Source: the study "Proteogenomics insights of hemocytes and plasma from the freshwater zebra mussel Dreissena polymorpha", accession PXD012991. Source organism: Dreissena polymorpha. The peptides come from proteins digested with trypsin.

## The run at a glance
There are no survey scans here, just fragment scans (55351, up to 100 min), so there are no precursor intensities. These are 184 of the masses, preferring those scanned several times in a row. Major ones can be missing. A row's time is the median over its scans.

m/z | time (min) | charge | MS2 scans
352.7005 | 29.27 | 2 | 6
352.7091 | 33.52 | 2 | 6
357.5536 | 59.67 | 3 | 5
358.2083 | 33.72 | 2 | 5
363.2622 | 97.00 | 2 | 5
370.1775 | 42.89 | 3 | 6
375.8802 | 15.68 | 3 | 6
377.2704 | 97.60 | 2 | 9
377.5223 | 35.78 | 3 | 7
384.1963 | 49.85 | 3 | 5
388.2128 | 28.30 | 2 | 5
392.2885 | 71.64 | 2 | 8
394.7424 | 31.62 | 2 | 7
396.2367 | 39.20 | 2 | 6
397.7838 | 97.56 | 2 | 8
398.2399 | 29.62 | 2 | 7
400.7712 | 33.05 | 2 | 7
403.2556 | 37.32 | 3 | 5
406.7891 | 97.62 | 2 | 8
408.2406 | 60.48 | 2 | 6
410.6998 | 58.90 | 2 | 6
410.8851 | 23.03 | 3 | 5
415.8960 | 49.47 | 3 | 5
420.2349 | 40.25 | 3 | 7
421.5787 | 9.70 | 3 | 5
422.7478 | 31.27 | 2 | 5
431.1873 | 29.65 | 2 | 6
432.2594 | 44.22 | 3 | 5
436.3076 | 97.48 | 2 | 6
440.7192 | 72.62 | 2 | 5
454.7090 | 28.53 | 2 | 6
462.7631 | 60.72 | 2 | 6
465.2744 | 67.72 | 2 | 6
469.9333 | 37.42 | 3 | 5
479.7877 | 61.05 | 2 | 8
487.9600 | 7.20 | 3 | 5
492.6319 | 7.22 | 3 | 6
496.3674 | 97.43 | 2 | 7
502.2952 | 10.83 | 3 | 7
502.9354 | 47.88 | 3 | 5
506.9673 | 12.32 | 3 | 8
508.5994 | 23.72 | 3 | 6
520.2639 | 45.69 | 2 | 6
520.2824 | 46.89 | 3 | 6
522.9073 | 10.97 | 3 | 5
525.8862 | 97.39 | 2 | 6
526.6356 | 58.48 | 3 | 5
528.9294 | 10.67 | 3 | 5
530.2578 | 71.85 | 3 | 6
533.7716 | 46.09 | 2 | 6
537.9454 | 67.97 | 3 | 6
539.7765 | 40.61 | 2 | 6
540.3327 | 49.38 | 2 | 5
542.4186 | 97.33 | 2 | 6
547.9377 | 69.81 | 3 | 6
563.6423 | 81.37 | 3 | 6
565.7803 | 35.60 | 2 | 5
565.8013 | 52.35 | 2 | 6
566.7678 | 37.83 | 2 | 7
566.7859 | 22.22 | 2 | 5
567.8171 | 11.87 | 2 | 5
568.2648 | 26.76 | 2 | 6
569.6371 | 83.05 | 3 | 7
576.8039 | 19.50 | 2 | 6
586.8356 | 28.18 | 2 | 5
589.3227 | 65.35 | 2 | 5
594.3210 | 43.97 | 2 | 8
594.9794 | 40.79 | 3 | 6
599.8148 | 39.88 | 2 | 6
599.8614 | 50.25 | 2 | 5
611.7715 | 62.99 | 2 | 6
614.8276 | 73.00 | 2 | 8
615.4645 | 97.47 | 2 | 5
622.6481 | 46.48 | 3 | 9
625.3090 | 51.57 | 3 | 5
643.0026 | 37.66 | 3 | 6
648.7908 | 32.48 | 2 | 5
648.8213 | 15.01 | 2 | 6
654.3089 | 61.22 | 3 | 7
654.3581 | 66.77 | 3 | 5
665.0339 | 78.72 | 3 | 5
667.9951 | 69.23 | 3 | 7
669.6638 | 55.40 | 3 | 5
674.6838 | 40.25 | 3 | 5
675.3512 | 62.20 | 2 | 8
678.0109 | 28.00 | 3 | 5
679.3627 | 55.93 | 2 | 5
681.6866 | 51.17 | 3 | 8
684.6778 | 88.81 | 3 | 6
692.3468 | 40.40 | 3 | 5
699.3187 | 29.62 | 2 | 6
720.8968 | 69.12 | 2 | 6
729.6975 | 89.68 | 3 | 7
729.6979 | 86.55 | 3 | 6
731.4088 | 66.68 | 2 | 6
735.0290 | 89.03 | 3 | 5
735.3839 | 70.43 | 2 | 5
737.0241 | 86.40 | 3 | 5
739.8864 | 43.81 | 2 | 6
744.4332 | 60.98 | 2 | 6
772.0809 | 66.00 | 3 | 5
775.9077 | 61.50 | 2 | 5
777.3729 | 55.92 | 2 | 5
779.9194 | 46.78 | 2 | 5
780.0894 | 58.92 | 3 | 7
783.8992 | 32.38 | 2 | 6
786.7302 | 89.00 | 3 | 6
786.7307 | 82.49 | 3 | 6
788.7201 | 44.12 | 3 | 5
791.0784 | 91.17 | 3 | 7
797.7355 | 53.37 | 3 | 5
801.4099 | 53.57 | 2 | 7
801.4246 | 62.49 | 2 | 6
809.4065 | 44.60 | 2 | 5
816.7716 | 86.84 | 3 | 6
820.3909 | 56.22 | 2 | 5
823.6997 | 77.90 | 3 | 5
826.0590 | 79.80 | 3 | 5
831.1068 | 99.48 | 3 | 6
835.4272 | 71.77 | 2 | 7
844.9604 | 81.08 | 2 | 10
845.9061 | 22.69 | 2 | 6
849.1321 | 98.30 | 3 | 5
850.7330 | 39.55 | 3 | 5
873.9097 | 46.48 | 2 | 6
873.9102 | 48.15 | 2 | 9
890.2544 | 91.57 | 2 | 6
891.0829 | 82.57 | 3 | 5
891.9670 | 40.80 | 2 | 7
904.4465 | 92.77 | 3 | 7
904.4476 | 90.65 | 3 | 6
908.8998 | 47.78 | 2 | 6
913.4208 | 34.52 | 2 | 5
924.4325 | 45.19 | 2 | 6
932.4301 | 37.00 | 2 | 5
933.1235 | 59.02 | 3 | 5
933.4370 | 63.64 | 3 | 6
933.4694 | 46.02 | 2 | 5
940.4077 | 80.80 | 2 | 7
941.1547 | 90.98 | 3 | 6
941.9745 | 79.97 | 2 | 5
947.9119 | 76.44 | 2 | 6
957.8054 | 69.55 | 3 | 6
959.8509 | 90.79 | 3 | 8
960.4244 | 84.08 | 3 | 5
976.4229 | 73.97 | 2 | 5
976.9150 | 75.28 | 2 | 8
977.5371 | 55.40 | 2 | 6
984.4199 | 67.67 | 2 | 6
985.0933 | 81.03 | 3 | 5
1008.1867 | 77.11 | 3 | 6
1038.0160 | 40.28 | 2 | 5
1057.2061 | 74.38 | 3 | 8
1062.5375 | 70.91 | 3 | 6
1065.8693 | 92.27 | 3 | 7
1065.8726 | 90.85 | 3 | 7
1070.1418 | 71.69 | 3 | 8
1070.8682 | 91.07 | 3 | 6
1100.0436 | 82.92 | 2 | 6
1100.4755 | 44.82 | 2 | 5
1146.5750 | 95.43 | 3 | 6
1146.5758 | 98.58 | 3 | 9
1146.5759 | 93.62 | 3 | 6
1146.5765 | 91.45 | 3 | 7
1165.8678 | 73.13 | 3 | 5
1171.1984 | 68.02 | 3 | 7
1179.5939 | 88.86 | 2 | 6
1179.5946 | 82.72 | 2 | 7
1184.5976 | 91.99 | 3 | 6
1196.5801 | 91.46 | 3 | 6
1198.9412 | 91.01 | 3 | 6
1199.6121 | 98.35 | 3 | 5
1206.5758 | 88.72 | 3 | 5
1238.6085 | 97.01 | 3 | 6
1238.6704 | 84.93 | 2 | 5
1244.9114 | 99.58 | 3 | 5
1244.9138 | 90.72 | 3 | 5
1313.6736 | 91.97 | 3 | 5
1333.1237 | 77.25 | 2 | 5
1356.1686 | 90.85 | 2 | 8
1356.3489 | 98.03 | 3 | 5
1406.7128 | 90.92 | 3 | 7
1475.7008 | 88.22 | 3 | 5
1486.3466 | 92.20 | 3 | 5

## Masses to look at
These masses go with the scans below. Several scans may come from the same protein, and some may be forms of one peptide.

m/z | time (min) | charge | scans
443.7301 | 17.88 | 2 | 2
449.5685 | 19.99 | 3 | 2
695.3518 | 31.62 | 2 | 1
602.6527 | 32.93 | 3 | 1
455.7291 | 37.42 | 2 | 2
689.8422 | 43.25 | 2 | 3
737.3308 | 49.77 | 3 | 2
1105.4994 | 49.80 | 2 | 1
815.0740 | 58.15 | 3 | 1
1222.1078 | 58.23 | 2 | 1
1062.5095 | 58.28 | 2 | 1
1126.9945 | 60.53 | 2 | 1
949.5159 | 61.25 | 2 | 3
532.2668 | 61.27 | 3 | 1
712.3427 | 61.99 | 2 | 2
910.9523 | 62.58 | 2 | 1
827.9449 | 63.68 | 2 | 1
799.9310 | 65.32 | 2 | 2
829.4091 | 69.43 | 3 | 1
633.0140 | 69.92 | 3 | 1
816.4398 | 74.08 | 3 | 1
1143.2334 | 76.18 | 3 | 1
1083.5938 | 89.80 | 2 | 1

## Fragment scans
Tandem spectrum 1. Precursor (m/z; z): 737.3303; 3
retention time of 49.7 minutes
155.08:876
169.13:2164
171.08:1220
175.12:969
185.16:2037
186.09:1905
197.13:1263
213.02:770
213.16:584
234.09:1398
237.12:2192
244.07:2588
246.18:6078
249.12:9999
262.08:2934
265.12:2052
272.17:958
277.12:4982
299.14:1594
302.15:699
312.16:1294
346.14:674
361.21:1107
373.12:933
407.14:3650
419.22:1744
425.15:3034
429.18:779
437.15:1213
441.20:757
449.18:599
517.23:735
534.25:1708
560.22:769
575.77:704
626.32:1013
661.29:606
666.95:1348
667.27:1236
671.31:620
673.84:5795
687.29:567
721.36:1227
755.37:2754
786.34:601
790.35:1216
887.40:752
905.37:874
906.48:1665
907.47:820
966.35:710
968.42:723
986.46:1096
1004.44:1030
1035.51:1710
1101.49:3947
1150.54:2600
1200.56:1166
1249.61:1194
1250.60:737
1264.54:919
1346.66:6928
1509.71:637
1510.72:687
Proposed peptide: FEC(cam)TYYPVDEGKC(cam)TVDVK [confident, 99%]
Ion assignments:
a2: 249.12
y12: 1346.66
y2: 246.18
y12 2+: 673.84
b2: 277.12
int(C(cam)TY-H2O): 407.14
int(C(cam)TY): 425.15
int(C(cam)T): 262.08
y13 2+: 755.37
y10: 1150.54
int(C(cam)T-H2O): 244.07
int(TY-CO): 237.12
int(PV-CO): 169.13
int(TY): 265.12
y9: 1035.51
y8: 906.48
int(C(cam)T-CO): 234.09
int(PVD): 312.16
int(PV): 197.13
y6: 721.36
b3: 437.15
y11: 1249.61
y3: 361.21
int(PVDE): 441.20
y10 2+: 575.77
y13 isotope: 1510.72
y13: 1509.71

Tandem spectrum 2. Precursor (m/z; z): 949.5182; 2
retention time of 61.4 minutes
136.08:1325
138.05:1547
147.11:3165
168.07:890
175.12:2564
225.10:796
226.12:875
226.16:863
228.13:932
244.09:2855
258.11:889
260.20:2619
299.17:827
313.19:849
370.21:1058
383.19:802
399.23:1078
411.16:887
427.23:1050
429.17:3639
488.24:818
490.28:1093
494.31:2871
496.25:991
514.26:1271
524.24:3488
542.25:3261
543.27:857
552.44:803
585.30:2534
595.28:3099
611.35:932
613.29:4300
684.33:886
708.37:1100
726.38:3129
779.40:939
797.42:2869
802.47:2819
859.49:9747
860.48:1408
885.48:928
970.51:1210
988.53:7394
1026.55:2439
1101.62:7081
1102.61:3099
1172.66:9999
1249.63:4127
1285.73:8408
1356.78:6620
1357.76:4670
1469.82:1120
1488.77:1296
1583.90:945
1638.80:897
Proposed peptide: DAGAGGLALAIEGPSKTEIK [confident, 99%]
Ion assignments:
y11: 1172.66
y8: 859.49
y12: 1285.73
y9: 988.53
y10: 1101.62
y13: 1356.78
b8: 613.29
b6: 429.17
b7-H2O: 524.24
b7: 542.25
y1: 147.11
b9: 726.38
b8-H2O: 595.28
b10: 797.42
b3: 244.09
y7: 802.47
y2: 260.20
a8: 585.30
a7: 514.26
y9-H2O: 970.51
b9-H2O: 708.37
y4: 490.28
int(GPSK): 370.21
y16: 1583.90
b10-H2O: 779.40
int(GGL): 228.13
b18: 1638.80
b6-H2O: 411.16
int(PSK): 313.19

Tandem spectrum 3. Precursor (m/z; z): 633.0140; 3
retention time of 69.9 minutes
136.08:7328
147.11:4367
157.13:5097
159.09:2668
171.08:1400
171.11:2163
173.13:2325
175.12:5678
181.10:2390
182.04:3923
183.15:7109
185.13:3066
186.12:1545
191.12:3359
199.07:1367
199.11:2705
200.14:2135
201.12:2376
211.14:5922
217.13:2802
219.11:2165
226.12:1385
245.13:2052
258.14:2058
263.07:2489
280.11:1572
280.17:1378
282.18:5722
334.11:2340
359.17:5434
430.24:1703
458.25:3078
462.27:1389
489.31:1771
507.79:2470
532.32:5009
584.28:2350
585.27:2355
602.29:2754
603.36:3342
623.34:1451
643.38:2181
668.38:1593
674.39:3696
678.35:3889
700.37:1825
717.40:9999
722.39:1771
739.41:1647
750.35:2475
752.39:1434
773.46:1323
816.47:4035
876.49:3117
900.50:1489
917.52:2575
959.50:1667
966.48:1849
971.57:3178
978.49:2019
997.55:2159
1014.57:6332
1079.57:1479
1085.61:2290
Proposed peptide: GSPFNVPIAPTVNASK(carb)VR [fairly confident, 90%]
Ion assignments:
y6: 717.40
y9: 1014.57
int(PIA): 282.18
y1: 175.12
int(PFN): 359.17
y4: 532.32
y7: 816.47
y5: 603.36
b6: 602.29
y8: 917.52
y9 2+: 507.79
b6-NH3: 585.27
b6-H2O: 584.28
y10: 1085.61
y9-NH3: 997.55
y6-NH3: 700.37
int(PFNVPI): 668.38
y8-NH3: 900.50

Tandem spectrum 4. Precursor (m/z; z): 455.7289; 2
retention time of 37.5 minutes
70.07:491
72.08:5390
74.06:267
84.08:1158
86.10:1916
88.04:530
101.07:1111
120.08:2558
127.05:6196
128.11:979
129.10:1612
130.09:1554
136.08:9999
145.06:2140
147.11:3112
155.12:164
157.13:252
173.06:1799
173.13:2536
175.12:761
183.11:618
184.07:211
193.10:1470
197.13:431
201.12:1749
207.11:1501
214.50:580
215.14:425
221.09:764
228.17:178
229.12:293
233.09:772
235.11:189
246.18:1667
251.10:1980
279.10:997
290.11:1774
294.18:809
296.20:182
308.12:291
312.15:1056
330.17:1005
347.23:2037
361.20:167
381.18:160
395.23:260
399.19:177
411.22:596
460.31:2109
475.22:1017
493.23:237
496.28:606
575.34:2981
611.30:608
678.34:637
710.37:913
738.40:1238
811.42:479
Proposed peptide: GDYDITVK [confident, 99%]
Ion assignments:
immonium Y: 136.08
immonium V: 72.08
y1: 147.11
y5: 575.34
int(TV-CO): 173.13
a2: 145.06
y4: 460.31
y3: 347.23
int(DY-CO): 251.10
immonium L/I: 86.10
b2: 173.06
int(TV): 201.12
y2: 246.18
y1-H2O: 129.10
y1-NH3: 130.09
y6: 738.40
immonium K-NH3: 84.08
int(DIT-H2O): 312.15
int(DIT): 330.17
int(DY): 279.10
int(TV-H2O): 183.11
immonium D: 88.04
int(IT-H2O): 197.13
int(IT): 215.14
int(DI): 229.12
a3: 308.12
immonium T: 74.06
int(YDIT): 493.23
y2-H2O: 228.17

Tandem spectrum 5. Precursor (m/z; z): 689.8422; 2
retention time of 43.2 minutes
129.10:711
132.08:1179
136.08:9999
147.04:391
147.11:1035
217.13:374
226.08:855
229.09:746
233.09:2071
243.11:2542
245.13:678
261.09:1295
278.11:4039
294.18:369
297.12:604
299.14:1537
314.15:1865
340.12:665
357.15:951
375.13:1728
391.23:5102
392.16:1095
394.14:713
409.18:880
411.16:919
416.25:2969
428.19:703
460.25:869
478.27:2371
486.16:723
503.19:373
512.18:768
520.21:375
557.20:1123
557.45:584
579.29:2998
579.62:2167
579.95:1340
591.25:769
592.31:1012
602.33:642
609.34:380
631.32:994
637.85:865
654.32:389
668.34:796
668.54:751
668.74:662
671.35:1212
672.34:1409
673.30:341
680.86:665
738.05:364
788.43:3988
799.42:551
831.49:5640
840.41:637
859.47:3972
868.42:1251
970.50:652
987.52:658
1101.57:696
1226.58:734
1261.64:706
Proposed peptide: YNNQAVPNSPFK [confident, 99%]
Ion assignments:
immonium Y: 136.08
y3: 391.23
b2: 278.11
y7: 788.43
y8: 859.47
int(NQ): 243.11
y4: 478.27
int(NQA): 314.15
b3-NH3: 375.13
int(PNS): 299.14
y6-NH3: 672.34
b2-NH3: 261.09
y6-H2O: 671.35
b3: 392.16
y1: 147.11
y5: 592.31
int(NNQ): 357.15
y4-H2O: 460.25
b5: 591.25
int(NN): 229.09
y1-H2O: 129.10
int(NNQA): 428.19
y10: 1101.57
int(PF): 245.13
y9: 987.52
y9-NH3: 970.50
b4: 520.21
int(PF-CO): 217.13
b4-NH3: 503.19
y2: 294.18

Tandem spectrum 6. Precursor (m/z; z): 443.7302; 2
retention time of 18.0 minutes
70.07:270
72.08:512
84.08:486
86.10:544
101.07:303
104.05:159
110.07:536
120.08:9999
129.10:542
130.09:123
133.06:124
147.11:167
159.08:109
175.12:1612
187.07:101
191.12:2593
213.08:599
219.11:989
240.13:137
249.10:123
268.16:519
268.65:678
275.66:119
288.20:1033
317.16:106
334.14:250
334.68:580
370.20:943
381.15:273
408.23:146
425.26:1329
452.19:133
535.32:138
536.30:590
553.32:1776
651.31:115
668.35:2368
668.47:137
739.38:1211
Proposed peptide: FADQHIR [confident, 99%]
Ion assignments:
immonium F: 120.08
a2: 191.12
y5: 668.35
y4: 553.32
y1: 175.12
y3: 425.26
y6: 739.38
y2: 288.20
b2: 219.11
y6 2+: 370.20
y4-NH3 2+: 268.65
y4-NH3: 536.30
y5 2+: 334.68
immonium L/I: 86.10
immonium H: 110.07
immonium Q: 101.07
int(DQH): 381.15
b3: 334.14
y3-NH3: 408.23
int(ADQH): 452.19
int(AD-CO): 159.08
int(AD): 187.07

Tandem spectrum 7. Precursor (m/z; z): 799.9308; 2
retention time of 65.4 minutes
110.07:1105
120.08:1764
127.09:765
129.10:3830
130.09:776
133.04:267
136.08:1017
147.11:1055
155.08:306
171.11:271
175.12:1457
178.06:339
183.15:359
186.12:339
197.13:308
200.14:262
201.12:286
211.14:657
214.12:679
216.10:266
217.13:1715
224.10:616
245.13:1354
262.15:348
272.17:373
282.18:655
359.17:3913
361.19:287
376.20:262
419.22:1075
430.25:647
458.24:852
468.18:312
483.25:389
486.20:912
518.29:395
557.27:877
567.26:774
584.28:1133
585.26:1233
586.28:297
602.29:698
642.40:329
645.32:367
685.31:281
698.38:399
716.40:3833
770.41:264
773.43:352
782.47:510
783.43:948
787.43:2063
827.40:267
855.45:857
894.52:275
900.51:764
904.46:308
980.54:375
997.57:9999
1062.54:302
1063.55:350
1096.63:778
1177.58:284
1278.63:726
Against scan 3, the neutral mass is about 298.17 Da lighter. The peaks in common include scan 3's b6. Moved by the same mass: that scan's y6 to 419.22 (y4 here), y7 to 518.29 (y5 here), y9 to 716.40 (y7 here), y10 to 787.43 (y8 here).
Proposed peptide: GSPFNVPIAPTVNASK [confident, 99%]
Ion assignments:
y10: 997.57
int(PFN): 359.17
y7: 716.40
y1-H2O: 129.10
y8: 787.43
immonium F: 120.08
int(PF-CO): 217.13
int(PF): 245.13
b6-NH3: 585.26
b6-H2O: 584.28
y4: 419.22
y1: 147.11
b5-NH3: 486.20
int(PFNV): 458.24
y11: 1096.63
y1-NH3: 130.09
y9: 900.51
b6: 602.29
a3: 214.12
int(PI): 211.14
int(PIA): 282.18
b3-H2O: 224.10
y7-H2O: 698.38
y5: 518.29
int(PTVNA): 483.25
y10-NH3: 980.54
int(PI-CO): 183.15
b11-H2O: 1063.55
int(VP): 197.13
int(FNV): 361.19
int(TV): 201.12

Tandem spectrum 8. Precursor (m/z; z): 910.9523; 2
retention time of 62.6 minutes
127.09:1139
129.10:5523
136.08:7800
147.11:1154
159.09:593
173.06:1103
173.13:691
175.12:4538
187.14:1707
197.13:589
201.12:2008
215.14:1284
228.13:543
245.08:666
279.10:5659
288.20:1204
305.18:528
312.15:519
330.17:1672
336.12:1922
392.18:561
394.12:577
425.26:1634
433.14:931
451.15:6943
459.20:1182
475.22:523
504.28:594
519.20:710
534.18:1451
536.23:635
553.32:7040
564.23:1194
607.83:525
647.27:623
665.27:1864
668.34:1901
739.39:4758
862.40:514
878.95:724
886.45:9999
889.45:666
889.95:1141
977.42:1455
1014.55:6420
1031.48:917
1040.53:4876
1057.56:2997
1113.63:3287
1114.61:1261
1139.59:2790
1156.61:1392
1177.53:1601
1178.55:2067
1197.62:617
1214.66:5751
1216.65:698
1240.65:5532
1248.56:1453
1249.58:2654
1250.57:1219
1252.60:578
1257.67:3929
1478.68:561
Relative to scan 4, this peptide measures about 910.45 Da heavier. The peaks in common include scan 4's b2. Shifted by that mass: scan 4's y1 to 1057.56 (y8 here), y2 to 1156.61 (y9 here), y3 to 1257.67 (y10 here).
Proposed peptide: GDYDITVK(carb)FADQHIR [fairly confident, 90%]
Ion assignments:
y7: 886.45
immonium Y: 136.08
y4: 553.32
b4: 451.15
int(DY): 279.10
y10-NH3: 1240.65
y8-NH3: 1040.53
y6: 739.39
y1: 175.12
y10: 1257.67
y8: 1057.56
y9-NH3: 1139.59
int(TV): 201.12
b3: 336.12
y5: 668.34
b6: 665.27
int(IT-CO): 187.14
int(DIT): 330.17
y3: 425.26
y9: 1156.61
int(IT): 215.14
b11-H2O: 1250.57
y2: 288.20
b5: 564.23
b2: 173.06
b4-H2O: 433.14
int(TV-CO): 173.13
b6-H2O: 647.27
int(IT-H2O): 197.13
int(DYD): 394.12
int(YDI): 392.18
int(DIT-H2O): 312.15

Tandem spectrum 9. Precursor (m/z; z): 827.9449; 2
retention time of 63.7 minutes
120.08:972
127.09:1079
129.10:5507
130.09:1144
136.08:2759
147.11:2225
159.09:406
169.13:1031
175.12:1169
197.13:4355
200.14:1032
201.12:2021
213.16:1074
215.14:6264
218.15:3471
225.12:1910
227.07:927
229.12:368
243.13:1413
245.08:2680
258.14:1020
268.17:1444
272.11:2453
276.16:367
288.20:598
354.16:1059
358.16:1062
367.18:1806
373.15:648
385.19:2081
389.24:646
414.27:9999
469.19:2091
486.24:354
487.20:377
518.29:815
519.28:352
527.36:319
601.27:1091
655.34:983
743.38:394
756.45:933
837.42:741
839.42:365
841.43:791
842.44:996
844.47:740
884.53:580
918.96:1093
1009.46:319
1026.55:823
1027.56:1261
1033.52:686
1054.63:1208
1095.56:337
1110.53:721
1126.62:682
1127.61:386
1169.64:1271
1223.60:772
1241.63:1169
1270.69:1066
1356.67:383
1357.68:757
Proposed peptide: C(pyrocam)KITDGLQQTIPVAK [leaning, 75%]
Ion assignments:
y4: 414.27
y1-H2O: 129.10
y2: 218.15
b2: 272.11
y1: 147.11
b3: 385.19
y2-NH3: 201.12
b3-H2O: 367.18
int(PVA): 268.17
y11: 1169.64
y10: 1054.63
b11: 1241.63
y1-NH3: 130.09
b5: 601.27
y12: 1270.69
y2-H2O: 200.14
y7: 756.45
b11-H2O: 1223.60
b10-H2O: 1110.53
y8: 884.53
b4: 486.24
y5: 527.36
b9-H2O: 1009.46

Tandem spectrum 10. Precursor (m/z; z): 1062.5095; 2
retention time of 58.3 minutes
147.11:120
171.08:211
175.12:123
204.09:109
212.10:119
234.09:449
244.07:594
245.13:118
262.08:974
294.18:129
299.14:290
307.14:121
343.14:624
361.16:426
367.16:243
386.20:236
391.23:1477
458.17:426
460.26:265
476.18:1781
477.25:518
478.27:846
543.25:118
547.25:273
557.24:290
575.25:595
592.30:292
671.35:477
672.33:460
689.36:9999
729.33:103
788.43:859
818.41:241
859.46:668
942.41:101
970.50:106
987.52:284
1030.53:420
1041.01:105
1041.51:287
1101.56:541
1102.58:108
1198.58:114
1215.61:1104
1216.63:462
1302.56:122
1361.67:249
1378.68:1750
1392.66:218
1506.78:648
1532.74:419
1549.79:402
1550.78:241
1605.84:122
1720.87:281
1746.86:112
Against scan 5, this peptide measures about 745.33 Da heavier. Shared peaks include that scan's y1, y2, y3, y4, y7, y8, y9 and y10.
Proposed peptide: C(cam)TVDVK(carb)YNNQAVPNSPFK [fairly confident, 90%]
Ion assignments:
y6: 689.36
b4: 476.18
y12: 1378.68
y3: 391.23
y11: 1215.61
b2: 262.08
y7: 788.43
y4: 478.27
y8: 859.46
b3-H2O: 343.14
b5: 575.25
b2-H2O: 244.07
y10: 1101.56
y6-H2O: 671.35
y6-NH3: 672.33
a2: 234.09
b4-H2O: 458.17
b3: 361.16
b13: 1532.74
y13: 1549.79
b5-H2O: 557.24
int(PNS): 299.14
y9: 987.52
a5: 547.25
y4-H2O: 460.26
int(DVK(carb)): 386.20
y2: 294.18
y1: 147.11
int(PN): 212.10
int(PNSPF): 543.25
int(PF): 245.13
y11-NH3: 1198.58
y15-NH3: 1746.86
y9-NH3: 970.50
b6-NH3: 729.33

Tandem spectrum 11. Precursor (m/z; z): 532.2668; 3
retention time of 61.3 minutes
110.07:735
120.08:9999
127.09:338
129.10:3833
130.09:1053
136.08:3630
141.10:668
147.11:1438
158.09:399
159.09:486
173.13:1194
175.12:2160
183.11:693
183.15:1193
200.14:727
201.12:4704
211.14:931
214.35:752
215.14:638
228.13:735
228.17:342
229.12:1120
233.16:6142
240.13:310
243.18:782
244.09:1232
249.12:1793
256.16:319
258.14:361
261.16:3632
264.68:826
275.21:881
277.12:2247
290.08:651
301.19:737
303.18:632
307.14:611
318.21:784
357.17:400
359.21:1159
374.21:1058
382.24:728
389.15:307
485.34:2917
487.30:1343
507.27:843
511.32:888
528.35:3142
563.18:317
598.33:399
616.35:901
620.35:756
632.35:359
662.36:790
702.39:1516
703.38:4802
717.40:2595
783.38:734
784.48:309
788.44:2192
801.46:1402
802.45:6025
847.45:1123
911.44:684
Proposed peptide: DGTC(cam)EVEYIPIK(carb)K [tentative, 40%]
Ion assignments:
y1-H2O: 129.10
immonium Y: 136.08
y4: 528.35
y1: 147.11
y1-NH3: 130.09
y4-NH3: 511.32
y4 2+: 264.68
y2: 318.21
y2-NH3: 301.19
y4-NH3 2+: 256.16
b5: 563.18

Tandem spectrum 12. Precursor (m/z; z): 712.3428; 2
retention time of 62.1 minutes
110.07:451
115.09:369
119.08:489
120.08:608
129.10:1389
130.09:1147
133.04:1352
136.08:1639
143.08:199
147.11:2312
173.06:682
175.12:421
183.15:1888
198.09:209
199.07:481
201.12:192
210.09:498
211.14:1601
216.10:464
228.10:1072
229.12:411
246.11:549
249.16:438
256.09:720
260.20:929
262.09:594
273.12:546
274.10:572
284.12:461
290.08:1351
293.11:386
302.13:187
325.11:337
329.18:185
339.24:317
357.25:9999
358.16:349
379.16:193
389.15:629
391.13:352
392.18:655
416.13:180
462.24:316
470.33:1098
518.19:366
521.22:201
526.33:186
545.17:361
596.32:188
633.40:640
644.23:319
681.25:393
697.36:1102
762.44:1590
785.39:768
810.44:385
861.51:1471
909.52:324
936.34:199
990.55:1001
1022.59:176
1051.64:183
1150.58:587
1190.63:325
Proposed peptide: DGTC(cam)EVEYIPIK [confident, 99%]
Ion assignments:
y3: 357.25
y1: 147.11
int(IP-CO): 183.15
immonium Y: 136.08
int(IP): 211.14
y6: 762.44
y7: 861.51
y1-H2O: 129.10
immonium C(cam): 133.04
int(C(cam)E): 290.08
y1-NH3: 130.09
y4: 470.33
y8: 990.55
y2: 260.20
b3-H2O: 256.09
b2: 173.06
int(VEY): 392.18
y5: 633.40
int(C(cam)EV): 389.15
int(TC(cam)): 262.09
y9: 1150.58
b3: 274.10
a3: 246.11
int(EV): 229.12
int(EY): 293.11
int(C(cam)EVE): 518.19
b5-H2O: 545.17
int(TC(cam)E): 391.13
int(EVE): 358.16
b6-H2O: 644.23
y3-H2O: 339.24
int(EVEY): 521.22
b8-H2O: 936.34
int(EV-CO): 201.12
b4-H2O: 416.13

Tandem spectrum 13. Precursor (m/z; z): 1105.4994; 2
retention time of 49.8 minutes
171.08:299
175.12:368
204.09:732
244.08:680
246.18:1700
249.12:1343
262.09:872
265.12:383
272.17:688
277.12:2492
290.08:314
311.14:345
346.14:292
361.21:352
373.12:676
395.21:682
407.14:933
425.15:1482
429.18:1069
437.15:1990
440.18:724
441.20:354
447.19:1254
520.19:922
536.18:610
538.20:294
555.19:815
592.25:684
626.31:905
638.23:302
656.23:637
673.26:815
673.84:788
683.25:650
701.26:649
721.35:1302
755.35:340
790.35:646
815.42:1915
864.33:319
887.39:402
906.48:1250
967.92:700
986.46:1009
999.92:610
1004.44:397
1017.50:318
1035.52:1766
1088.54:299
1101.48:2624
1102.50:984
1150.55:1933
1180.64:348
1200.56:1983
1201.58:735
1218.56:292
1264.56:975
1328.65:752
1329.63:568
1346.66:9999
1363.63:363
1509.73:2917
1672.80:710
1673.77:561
The same neutral mass as scan 1, at another charge and at about the same time. Recurring here: that scan's y3, y6, y8, y9, y10, y12, y12 2+ and y13.
Proposed peptide: FEC(cam)TYYPVDEGKC(cam)TVDVK [fairly confident, 90%]
Ion assignments:
y12: 1346.66
y13: 1509.73
b2: 277.12
b3: 437.15
y10: 1150.55
y9: 1035.52
y2: 246.18
int(C(cam)TY): 425.15
a2: 249.12
y6: 721.35
y8: 906.48
int(C(cam)TY-H2O): 407.14
b4-H2O: 520.19
int(PVDEGK): 626.31
int(C(cam)T): 262.09
a5: 673.26
y12 2+: 673.84
y12-H2O: 1328.65
y14: 1672.80
int(C(cam)T-H2O): 244.08
b5-H2O: 683.25
b5: 701.26
y12-NH3: 1329.63
int(TY): 265.12
int(PVDE): 441.20
y3: 361.21
y13 2+: 755.35
b6: 864.33
y9-H2O: 1017.50
int(EC(cam)): 290.08
b4: 538.20

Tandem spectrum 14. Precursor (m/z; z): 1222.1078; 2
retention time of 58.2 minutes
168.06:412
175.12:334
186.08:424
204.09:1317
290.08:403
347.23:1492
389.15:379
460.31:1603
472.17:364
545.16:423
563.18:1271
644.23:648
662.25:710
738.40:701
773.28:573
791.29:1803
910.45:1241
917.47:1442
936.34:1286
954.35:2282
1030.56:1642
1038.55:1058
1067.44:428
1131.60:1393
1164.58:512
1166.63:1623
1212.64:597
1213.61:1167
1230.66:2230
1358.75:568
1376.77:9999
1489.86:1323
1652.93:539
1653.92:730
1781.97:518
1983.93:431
Relative to scan 12, the neutral mass is about 1019.53 Da heavier. Moved by the same mass: scan 12's y1 to 1166.63 (y10 here), y3 to 1376.77 (y12 here), y4 to 1489.86 (y13 here), y5 to 1652.93 (y14 here), y6 to 1781.97 (y15 here).
Proposed peptide: DGTC(cam)EVEYIPIKKGDYDITVK [confident, 99%]
Ion assignments:
y12: 1376.77
b8: 954.35
b7: 791.29
y10: 1166.63
y4: 460.31
y3: 347.23
y13: 1489.86
b8-H2O: 936.34
b5: 563.18
y8: 910.45
precursor-NH3 2+: 1213.61
y9: 1038.55
y14 isotope: 1653.92
b6: 662.25
y6: 738.40
b6-H2O: 644.23
b7-H2O: 773.28
y12-H2O: 1358.75
y14: 1652.93
y15: 1781.97
y20 2+: 1164.58
b9: 1067.44
b5-H2O: 545.16
int(C(cam)E): 290.08
int(C(cam)EV): 389.15

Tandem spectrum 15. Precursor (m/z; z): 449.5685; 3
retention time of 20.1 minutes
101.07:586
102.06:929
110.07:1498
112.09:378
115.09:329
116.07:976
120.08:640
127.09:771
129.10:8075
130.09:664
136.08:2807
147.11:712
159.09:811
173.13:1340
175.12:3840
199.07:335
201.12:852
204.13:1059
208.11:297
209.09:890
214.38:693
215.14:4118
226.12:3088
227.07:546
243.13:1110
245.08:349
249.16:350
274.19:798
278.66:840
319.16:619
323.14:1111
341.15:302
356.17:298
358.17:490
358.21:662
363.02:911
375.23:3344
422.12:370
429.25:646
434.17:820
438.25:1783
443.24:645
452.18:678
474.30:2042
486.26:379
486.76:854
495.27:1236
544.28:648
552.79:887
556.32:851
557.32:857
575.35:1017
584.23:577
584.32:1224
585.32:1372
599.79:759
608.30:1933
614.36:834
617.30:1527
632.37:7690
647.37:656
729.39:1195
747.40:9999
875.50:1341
Proposed peptide: IEDNKDGTVTVR [confident, 99%]
Ion assignments:
y7: 747.40
y6: 632.37
a2: 215.14
y1: 175.12
y3: 375.23
y4: 474.30
y11-H2O 2+: 608.30
y8 2+: 438.25
y11 2+: 617.30
y8: 875.50
int(TV-CO): 173.13
y9 2+: 495.27
y7-H2O: 729.39
b2: 243.13
y5: 575.35
immonium E: 102.06
y10 2+: 552.79
y9-NH3 2+: 486.76
int(TV): 201.12
y6-H2O: 614.36
y2: 274.19
y3-NH3: 358.21
y10-NH3 2+: 544.28
y8-H2O 2+: 429.25
int(ED-H2O): 227.07
immonium R-NH3: 112.09
int(ED): 245.08

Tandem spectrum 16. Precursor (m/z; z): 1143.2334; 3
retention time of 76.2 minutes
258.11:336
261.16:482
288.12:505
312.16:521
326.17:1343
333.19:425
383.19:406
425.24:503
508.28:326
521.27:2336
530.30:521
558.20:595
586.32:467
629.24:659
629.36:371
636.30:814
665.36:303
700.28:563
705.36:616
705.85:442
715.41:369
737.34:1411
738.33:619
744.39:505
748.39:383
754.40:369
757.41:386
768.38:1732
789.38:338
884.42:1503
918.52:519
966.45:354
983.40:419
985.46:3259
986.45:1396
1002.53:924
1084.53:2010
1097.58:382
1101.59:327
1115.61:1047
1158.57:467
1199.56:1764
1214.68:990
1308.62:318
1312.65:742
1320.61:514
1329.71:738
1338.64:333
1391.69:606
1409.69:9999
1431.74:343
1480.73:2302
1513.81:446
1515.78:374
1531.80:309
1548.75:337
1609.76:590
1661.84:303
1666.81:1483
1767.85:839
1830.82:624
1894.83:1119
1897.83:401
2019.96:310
Proposed peptide: EVTAGKPATFIVDTTETGEAPLDVTFTDSTGTR [confident, 99%]
Ion assignments:
y13: 1409.69
y9: 985.46
y5: 521.27
y14: 1480.73
y10: 1084.53
y11: 1199.56
y8: 884.42
y16: 1666.81
y7: 737.34
int(PLD): 326.17
b11: 1115.61
b12: 1214.68
b10: 1002.53
y17: 1767.85
y6: 636.30
y12: 1312.65
b13: 1329.71
y13 2+: 705.36
y13-H2O: 1391.69
y15: 1609.76
b3-H2O: 312.16
int(PATFI): 530.30
int(ETG): 288.12
int(PLDV): 425.24
int(FI): 261.16
b6: 586.32
y3: 333.19
b4-H2O: 383.19
b15-H2O 2+: 757.41
int(PATFIV): 629.36
int(GEA): 258.11
b15: 1531.80
b13 2+: 665.36

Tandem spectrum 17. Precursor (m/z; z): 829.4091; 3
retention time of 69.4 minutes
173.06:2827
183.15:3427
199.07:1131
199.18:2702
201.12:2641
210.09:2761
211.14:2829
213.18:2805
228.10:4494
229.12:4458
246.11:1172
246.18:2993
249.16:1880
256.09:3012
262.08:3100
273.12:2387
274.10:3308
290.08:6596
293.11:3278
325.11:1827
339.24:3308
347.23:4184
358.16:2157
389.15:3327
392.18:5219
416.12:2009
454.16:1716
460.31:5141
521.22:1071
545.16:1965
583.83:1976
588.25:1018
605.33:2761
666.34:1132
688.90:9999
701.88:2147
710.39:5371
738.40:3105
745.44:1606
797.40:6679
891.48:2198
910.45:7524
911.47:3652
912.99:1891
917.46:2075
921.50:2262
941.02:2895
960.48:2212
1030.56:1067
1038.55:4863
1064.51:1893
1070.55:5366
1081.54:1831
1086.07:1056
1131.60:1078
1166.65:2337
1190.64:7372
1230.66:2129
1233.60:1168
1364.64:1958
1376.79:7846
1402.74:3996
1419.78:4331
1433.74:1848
Proposed peptide: no peptide assigned

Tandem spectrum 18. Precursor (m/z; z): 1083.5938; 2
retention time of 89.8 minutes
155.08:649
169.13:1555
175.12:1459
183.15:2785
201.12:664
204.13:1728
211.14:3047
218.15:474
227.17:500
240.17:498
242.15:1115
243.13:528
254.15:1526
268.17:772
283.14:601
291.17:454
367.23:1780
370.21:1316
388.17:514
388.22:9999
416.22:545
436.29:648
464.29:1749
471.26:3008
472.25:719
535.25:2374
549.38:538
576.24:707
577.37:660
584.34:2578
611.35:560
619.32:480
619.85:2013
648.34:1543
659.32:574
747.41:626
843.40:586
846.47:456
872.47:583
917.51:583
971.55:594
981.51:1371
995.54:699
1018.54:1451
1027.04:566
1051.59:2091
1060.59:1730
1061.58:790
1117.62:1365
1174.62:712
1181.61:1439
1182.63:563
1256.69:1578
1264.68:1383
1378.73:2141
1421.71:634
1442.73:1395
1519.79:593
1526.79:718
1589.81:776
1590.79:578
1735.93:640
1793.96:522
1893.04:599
Proposed peptide: IPVGPIFNFVTAYVIM(ox)PSGK [fairly confident, 90%]
Ion assignments:
y4: 388.22
b2: 211.14
y5-CH4SO: 471.26
a2: 183.15
y6-CH4SO: 584.34
y5: 535.25
y13-CH4SO: 1378.73
precursor-CH4SO 2+: 1051.59
b4: 367.23
b5: 464.29
y2: 204.13
b12: 1256.69
y6: 648.34
int(PVG): 254.15
y19-NH3 2+: 1018.54
y11: 1181.61
y13: 1442.73
y9: 981.51
y11-CH4SO: 1117.62
y4-H2O: 370.21
y14: 1589.81
int(GPI): 268.17
int(PIFN): 472.25
int(VT): 201.12
b6: 577.37
int(GP): 155.08
a5: 436.29
y16-CH4SO: 1735.93
y7: 747.41
y9-CH4SO: 917.51
y19 2+: 1027.04
int(PVGPIF): 611.35
a6: 549.38
int(PIFNF): 619.32
y8-CH4SO: 846.47
y3: 291.17

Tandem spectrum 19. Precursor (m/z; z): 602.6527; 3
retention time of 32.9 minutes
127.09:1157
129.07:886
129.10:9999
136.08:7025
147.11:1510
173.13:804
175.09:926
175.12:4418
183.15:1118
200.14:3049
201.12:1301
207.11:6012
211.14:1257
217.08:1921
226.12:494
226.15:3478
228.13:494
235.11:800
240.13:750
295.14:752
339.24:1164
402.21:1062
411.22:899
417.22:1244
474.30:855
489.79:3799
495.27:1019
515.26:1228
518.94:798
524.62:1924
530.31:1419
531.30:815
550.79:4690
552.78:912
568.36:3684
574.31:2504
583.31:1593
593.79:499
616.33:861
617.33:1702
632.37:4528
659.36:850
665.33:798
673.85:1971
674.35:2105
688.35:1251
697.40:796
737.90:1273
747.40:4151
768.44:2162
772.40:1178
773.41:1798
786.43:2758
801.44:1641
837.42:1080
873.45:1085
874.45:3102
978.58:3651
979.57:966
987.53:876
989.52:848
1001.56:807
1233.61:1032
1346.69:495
Against scan 15, the neutral mass is about 459.25 Da heavier. The peaks in common include that scan's y1, y4, y6, y7, y9 2+ and y10 2+.
Proposed peptide: AYPKIEDNKDGTVTVR [confident, 99%]
Ion assignments:
immonium Y: 136.08
a2: 207.11
y6: 632.37
y1: 175.12
y7: 747.40
y14 2+: 786.43
y12 2+ isotope: 674.35
y12 2+: 673.85
y14 3+: 524.62
int(PKIED): 583.31
y13 2+: 737.90
int(PKI): 339.24
y11: 1233.61
y9 2+: 495.27
y10 2+: 552.78
y4: 474.30
b2: 235.11
y12-NH3 2+: 665.33
y12: 1346.69

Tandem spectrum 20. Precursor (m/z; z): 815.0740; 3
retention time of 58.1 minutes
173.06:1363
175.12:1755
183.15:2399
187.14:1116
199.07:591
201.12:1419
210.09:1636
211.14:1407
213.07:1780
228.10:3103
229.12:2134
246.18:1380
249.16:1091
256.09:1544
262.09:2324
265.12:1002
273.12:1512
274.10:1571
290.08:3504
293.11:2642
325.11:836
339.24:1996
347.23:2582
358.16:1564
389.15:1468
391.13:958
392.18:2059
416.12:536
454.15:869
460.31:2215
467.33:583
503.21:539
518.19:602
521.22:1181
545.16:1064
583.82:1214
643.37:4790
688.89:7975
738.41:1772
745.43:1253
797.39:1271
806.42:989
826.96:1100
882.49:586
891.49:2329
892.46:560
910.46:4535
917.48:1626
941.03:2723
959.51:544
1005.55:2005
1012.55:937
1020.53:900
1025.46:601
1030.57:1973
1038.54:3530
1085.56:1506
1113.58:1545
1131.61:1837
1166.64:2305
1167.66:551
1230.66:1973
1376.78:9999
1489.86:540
Same neutral mass as scan 14, in a different charge state and at about the same time. Shared peaks include that scan's y3, y4, y6, y8, y9, y10, y12 and y13.
Proposed peptide: DGTC(cam)EVEYIPIKKGDYDITVK [confident, 99%]
Ion assignments:
y12: 1376.78
y12 2+: 688.89
y8: 910.46
y9: 1038.54
int(C(cam)E): 290.08
y16 2+: 941.03
int(EY): 293.11
y3: 347.23
int(IP-CO): 183.15
y15 2+: 891.49
int(TC(cam)): 262.09
y10: 1166.64
y4: 460.31
int(EV): 229.12
int(VEY): 392.18
y17 2+: 1005.55
int(PIK): 339.24
y6: 738.41
b3: 274.10
int(EVE): 358.16
b3-H2O: 256.09
y18 2+: 1085.56
int(C(cam)EV): 389.15
int(TV): 201.12
int(IP): 211.14
y2: 246.18
b2: 173.06
y13 2+: 745.43
y10 2+: 583.82
int(EVEY): 521.22
y14 2+: 826.96
b5-H2O: 545.16
int(EY-CO): 265.12
int(TC(cam)E): 391.13
y9-H2O: 1020.53
int(C(cam)EVE): 518.19
y15-H2O 2+: 882.49
int(PIKK): 467.33
y13: 1489.86
b4-H2O: 416.12

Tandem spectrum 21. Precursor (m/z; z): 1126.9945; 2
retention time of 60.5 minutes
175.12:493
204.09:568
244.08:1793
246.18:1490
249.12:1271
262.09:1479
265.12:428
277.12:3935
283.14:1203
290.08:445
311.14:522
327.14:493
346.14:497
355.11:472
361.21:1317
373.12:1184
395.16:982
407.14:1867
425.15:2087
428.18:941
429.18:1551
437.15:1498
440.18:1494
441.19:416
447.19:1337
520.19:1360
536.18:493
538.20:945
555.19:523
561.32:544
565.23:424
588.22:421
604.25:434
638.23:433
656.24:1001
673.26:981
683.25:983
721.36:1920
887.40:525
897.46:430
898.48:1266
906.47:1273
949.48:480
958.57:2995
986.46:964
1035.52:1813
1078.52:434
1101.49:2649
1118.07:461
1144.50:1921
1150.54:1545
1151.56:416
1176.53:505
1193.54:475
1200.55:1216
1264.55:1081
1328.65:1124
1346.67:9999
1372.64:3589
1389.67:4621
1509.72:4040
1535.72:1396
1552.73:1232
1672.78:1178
Against scan 13, this peptide measures about 42.99 Da heavier. The peaks in common include scan 13's b2, b3, b4, y2, y3 and y6. Shifted by that mass: scan 13's y8 to 949.48, y9 to 1078.52, y10 to 1193.54, y12 to 1389.67, y13 to 1552.73.
Proposed peptide: FEC(cam)TYYPVDEGK(carb)C(cam)TVDVK [leaning, 70%]
Ion assignments:
y12: 1389.67
b2: 277.12
y12-NH3: 1372.64
int(C(cam)TY): 425.15
y6: 721.36
int(C(cam)TY-H2O): 407.14
b3: 437.15
y2: 246.18
y13-NH3: 1535.72
b4-H2O: 520.19
y3: 361.21
a2: 249.12
y13: 1552.73
b5-H2O: 683.25
b4: 538.20
int(TYY): 428.18
y5: 561.32
y10-NH3: 1176.53
y8: 949.48
y10: 1193.54
y9: 1078.52
int(C(cam)TYY): 588.22

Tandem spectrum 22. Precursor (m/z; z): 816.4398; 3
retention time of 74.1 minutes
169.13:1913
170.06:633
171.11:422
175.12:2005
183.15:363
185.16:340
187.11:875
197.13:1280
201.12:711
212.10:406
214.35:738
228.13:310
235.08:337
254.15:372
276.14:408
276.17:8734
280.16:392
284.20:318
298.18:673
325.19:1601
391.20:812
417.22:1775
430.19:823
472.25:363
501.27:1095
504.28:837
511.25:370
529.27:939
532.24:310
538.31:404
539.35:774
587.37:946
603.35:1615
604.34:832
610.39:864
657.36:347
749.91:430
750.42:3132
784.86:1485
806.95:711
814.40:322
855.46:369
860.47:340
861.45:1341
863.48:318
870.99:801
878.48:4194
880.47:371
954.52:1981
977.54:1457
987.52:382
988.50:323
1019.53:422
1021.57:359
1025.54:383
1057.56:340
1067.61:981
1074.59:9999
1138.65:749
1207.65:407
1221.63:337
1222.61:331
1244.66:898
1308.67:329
Proposed peptide: VSGDGIKPTVLASM(ox)PVQFVIDTR as its M+1 isotope [confident, 99%]
Ion assignments:
y9: 1074.59
y2: 276.17
y7: 878.48
y6: 750.42
y1: 175.12
b10: 954.52
int(PV-CO): 169.13
y5: 603.35
int(PVQ): 325.19
y8: 977.54
y7-NH3: 861.45
int(PV): 197.13
a6: 501.27
b11: 1067.61
b6: 529.27
y11-CH4SO: 1244.66
b2: 187.11
y4: 504.28
b13-H2O 2+: 604.34
y3: 391.20
b12: 1138.65
int(TV): 201.12
int(PTV): 298.18
int(GI): 171.11
int(QF): 276.14
b13-H2O: 1207.65
int(PTV-H2O): 280.16
b6-H2O: 511.25
b9: 855.46
b7: 657.36
y7-H2O: 860.47
y9-NH3: 1057.56
int(SM(ox)): 235.08
y10: 1221.63
y11: 1308.67
int(VLA): 284.20
int(VQ): 228.13

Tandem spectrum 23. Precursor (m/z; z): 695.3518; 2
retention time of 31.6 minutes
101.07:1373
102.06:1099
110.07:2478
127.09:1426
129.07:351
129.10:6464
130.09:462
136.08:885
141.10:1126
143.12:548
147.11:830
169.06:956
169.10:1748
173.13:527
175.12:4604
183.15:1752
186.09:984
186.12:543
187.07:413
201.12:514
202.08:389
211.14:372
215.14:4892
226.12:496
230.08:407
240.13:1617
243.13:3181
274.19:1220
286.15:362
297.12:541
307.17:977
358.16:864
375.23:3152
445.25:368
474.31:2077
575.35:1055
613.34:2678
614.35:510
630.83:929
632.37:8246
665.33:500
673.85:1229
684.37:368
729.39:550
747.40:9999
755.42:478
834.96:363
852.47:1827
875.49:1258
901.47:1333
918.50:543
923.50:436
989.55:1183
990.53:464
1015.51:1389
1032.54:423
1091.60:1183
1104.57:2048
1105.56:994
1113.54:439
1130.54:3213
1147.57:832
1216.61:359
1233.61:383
Against scan 15, this peptide measures about 43.01 Da heavier. Shared peaks include that scan's b2, y1, y2, y3, y4, y5, y6 and y7. Moved by the same mass: scan 15's y8 to 918.50.
Proposed peptide: IEDNK(carb)DGTVTVR [fairly confident, 90%]
Ion assignments:
y7: 747.40
y6: 632.37
a2: 215.14
y1: 175.12
y10-NH3: 1130.54
b2: 243.13
y3: 375.23
y4: 474.31
y9-NH3: 1015.51
y8-NH3: 901.47
y2: 274.19
immonium E: 102.06
y5: 575.35
b3: 358.16
y10: 1147.57
y7-H2O: 729.39
y8: 918.50
int(TV-CO): 173.13
int(TV): 201.12
y9: 1032.54
int(DN): 230.08
int(DN-CO): 202.08
int(NK(carb)): 286.15

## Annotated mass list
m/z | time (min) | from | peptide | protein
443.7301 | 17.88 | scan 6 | FADQHIR | Uncharacterized protein (A0A9D4JN80)
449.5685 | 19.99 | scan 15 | IEDNKDGTVTVR | Uncharacterized protein (A0A9D4JN80)
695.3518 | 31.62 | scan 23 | IEDNK(carb)DGTVTVR | Uncharacterized protein (A0A9D4JN80)
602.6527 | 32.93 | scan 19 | AYPKIEDNKDGTVTVR | Uncharacterized protein (A0A9D4JN80)
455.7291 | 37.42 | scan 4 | GDYDITVK | Uncharacterized protein (A0A9D4JN80)
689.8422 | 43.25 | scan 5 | YNNQAVPNSPFK | Uncharacterized protein (A0A9D4JN80)
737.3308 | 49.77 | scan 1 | FEC(cam)TYYPVDEGKC(cam)TVDVK | Uncharacterized protein (A0A9D4JN80)
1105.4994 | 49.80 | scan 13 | FEC(cam)TYYPVDEGKC(cam)TVDVK | Uncharacterized protein (A0A9D4JN80)
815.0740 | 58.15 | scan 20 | DGTC(cam)EVEYIPIKKGDYDITVK | Uncharacterized protein (A0A9D4JN80)
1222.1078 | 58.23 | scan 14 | DGTC(cam)EVEYIPIKKGDYDITVK | Uncharacterized protein (A0A9D4JN80)
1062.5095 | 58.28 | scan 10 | C(cam)TVDVK(carb)YNNQAVPNSPFK | Uncharacterized protein (A0A9D4JN80)
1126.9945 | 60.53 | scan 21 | FEC(cam)TYYPVDEGK(carb)C(cam)TVDVK (uncertain) | Uncharacterized protein (A0A9D4JN80), if the peptide is right
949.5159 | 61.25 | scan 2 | DAGAGGLALAIEGPSKTEIK | Uncharacterized protein (A0A9D4JN80)
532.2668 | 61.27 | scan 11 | DGTC(cam)EVEYIPIK(carb)K (only a guess) | Uncharacterized protein (A0A9D4JN80), if the peptide is right
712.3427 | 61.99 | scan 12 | DGTC(cam)EVEYIPIK | Uncharacterized protein (A0A9D4JN80)
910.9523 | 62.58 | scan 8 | GDYDITVK(carb)FADQHIR | Uncharacterized protein (A0A9D4JN80)
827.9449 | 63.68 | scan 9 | C(pyrocam)KITDGLQQTIPVAK (uncertain) | Uncharacterized protein (A0A9D4JN80), if the peptide is right
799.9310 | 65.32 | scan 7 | GSPFNVPIAPTVNASK | Uncharacterized protein (A0A9D4JN80)
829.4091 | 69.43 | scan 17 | unassigned | -
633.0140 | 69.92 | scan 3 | GSPFNVPIAPTVNASK(carb)VR | Uncharacterized protein (A0A9D4JN80)
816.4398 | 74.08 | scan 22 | VSGDGIKPTVLASM(ox)PVQFVIDTR as its M+1 isotope | Uncharacterized protein (A0A9D4JN80)
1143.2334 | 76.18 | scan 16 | EVTAGKPATFIVDTTETGEAPLDVTFTDSTGTR | Uncharacterized protein (A0A9D4JN80)
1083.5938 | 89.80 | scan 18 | IPVGPIFNFVTAYVIM(ox)PSGK | Uncharacterized protein (A0A9D4JN80)

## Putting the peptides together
- Scans 1, 2, 3, 4, 5, 6, 7, 8, 10, 12, 13, 14, 15, 16, 18, 19, 20, 22 and 23: 16 peptides of Uncharacterized protein (DPMN_118122, A0A9D4JN80). These scans cover residues 2636-2681, 2691-2723, 2736-2765, 2779-2801, 2990-3009, 3011-3026 and 3087-3106 of its 3838 residues. Scans 9, 11 and 21 may belong here too.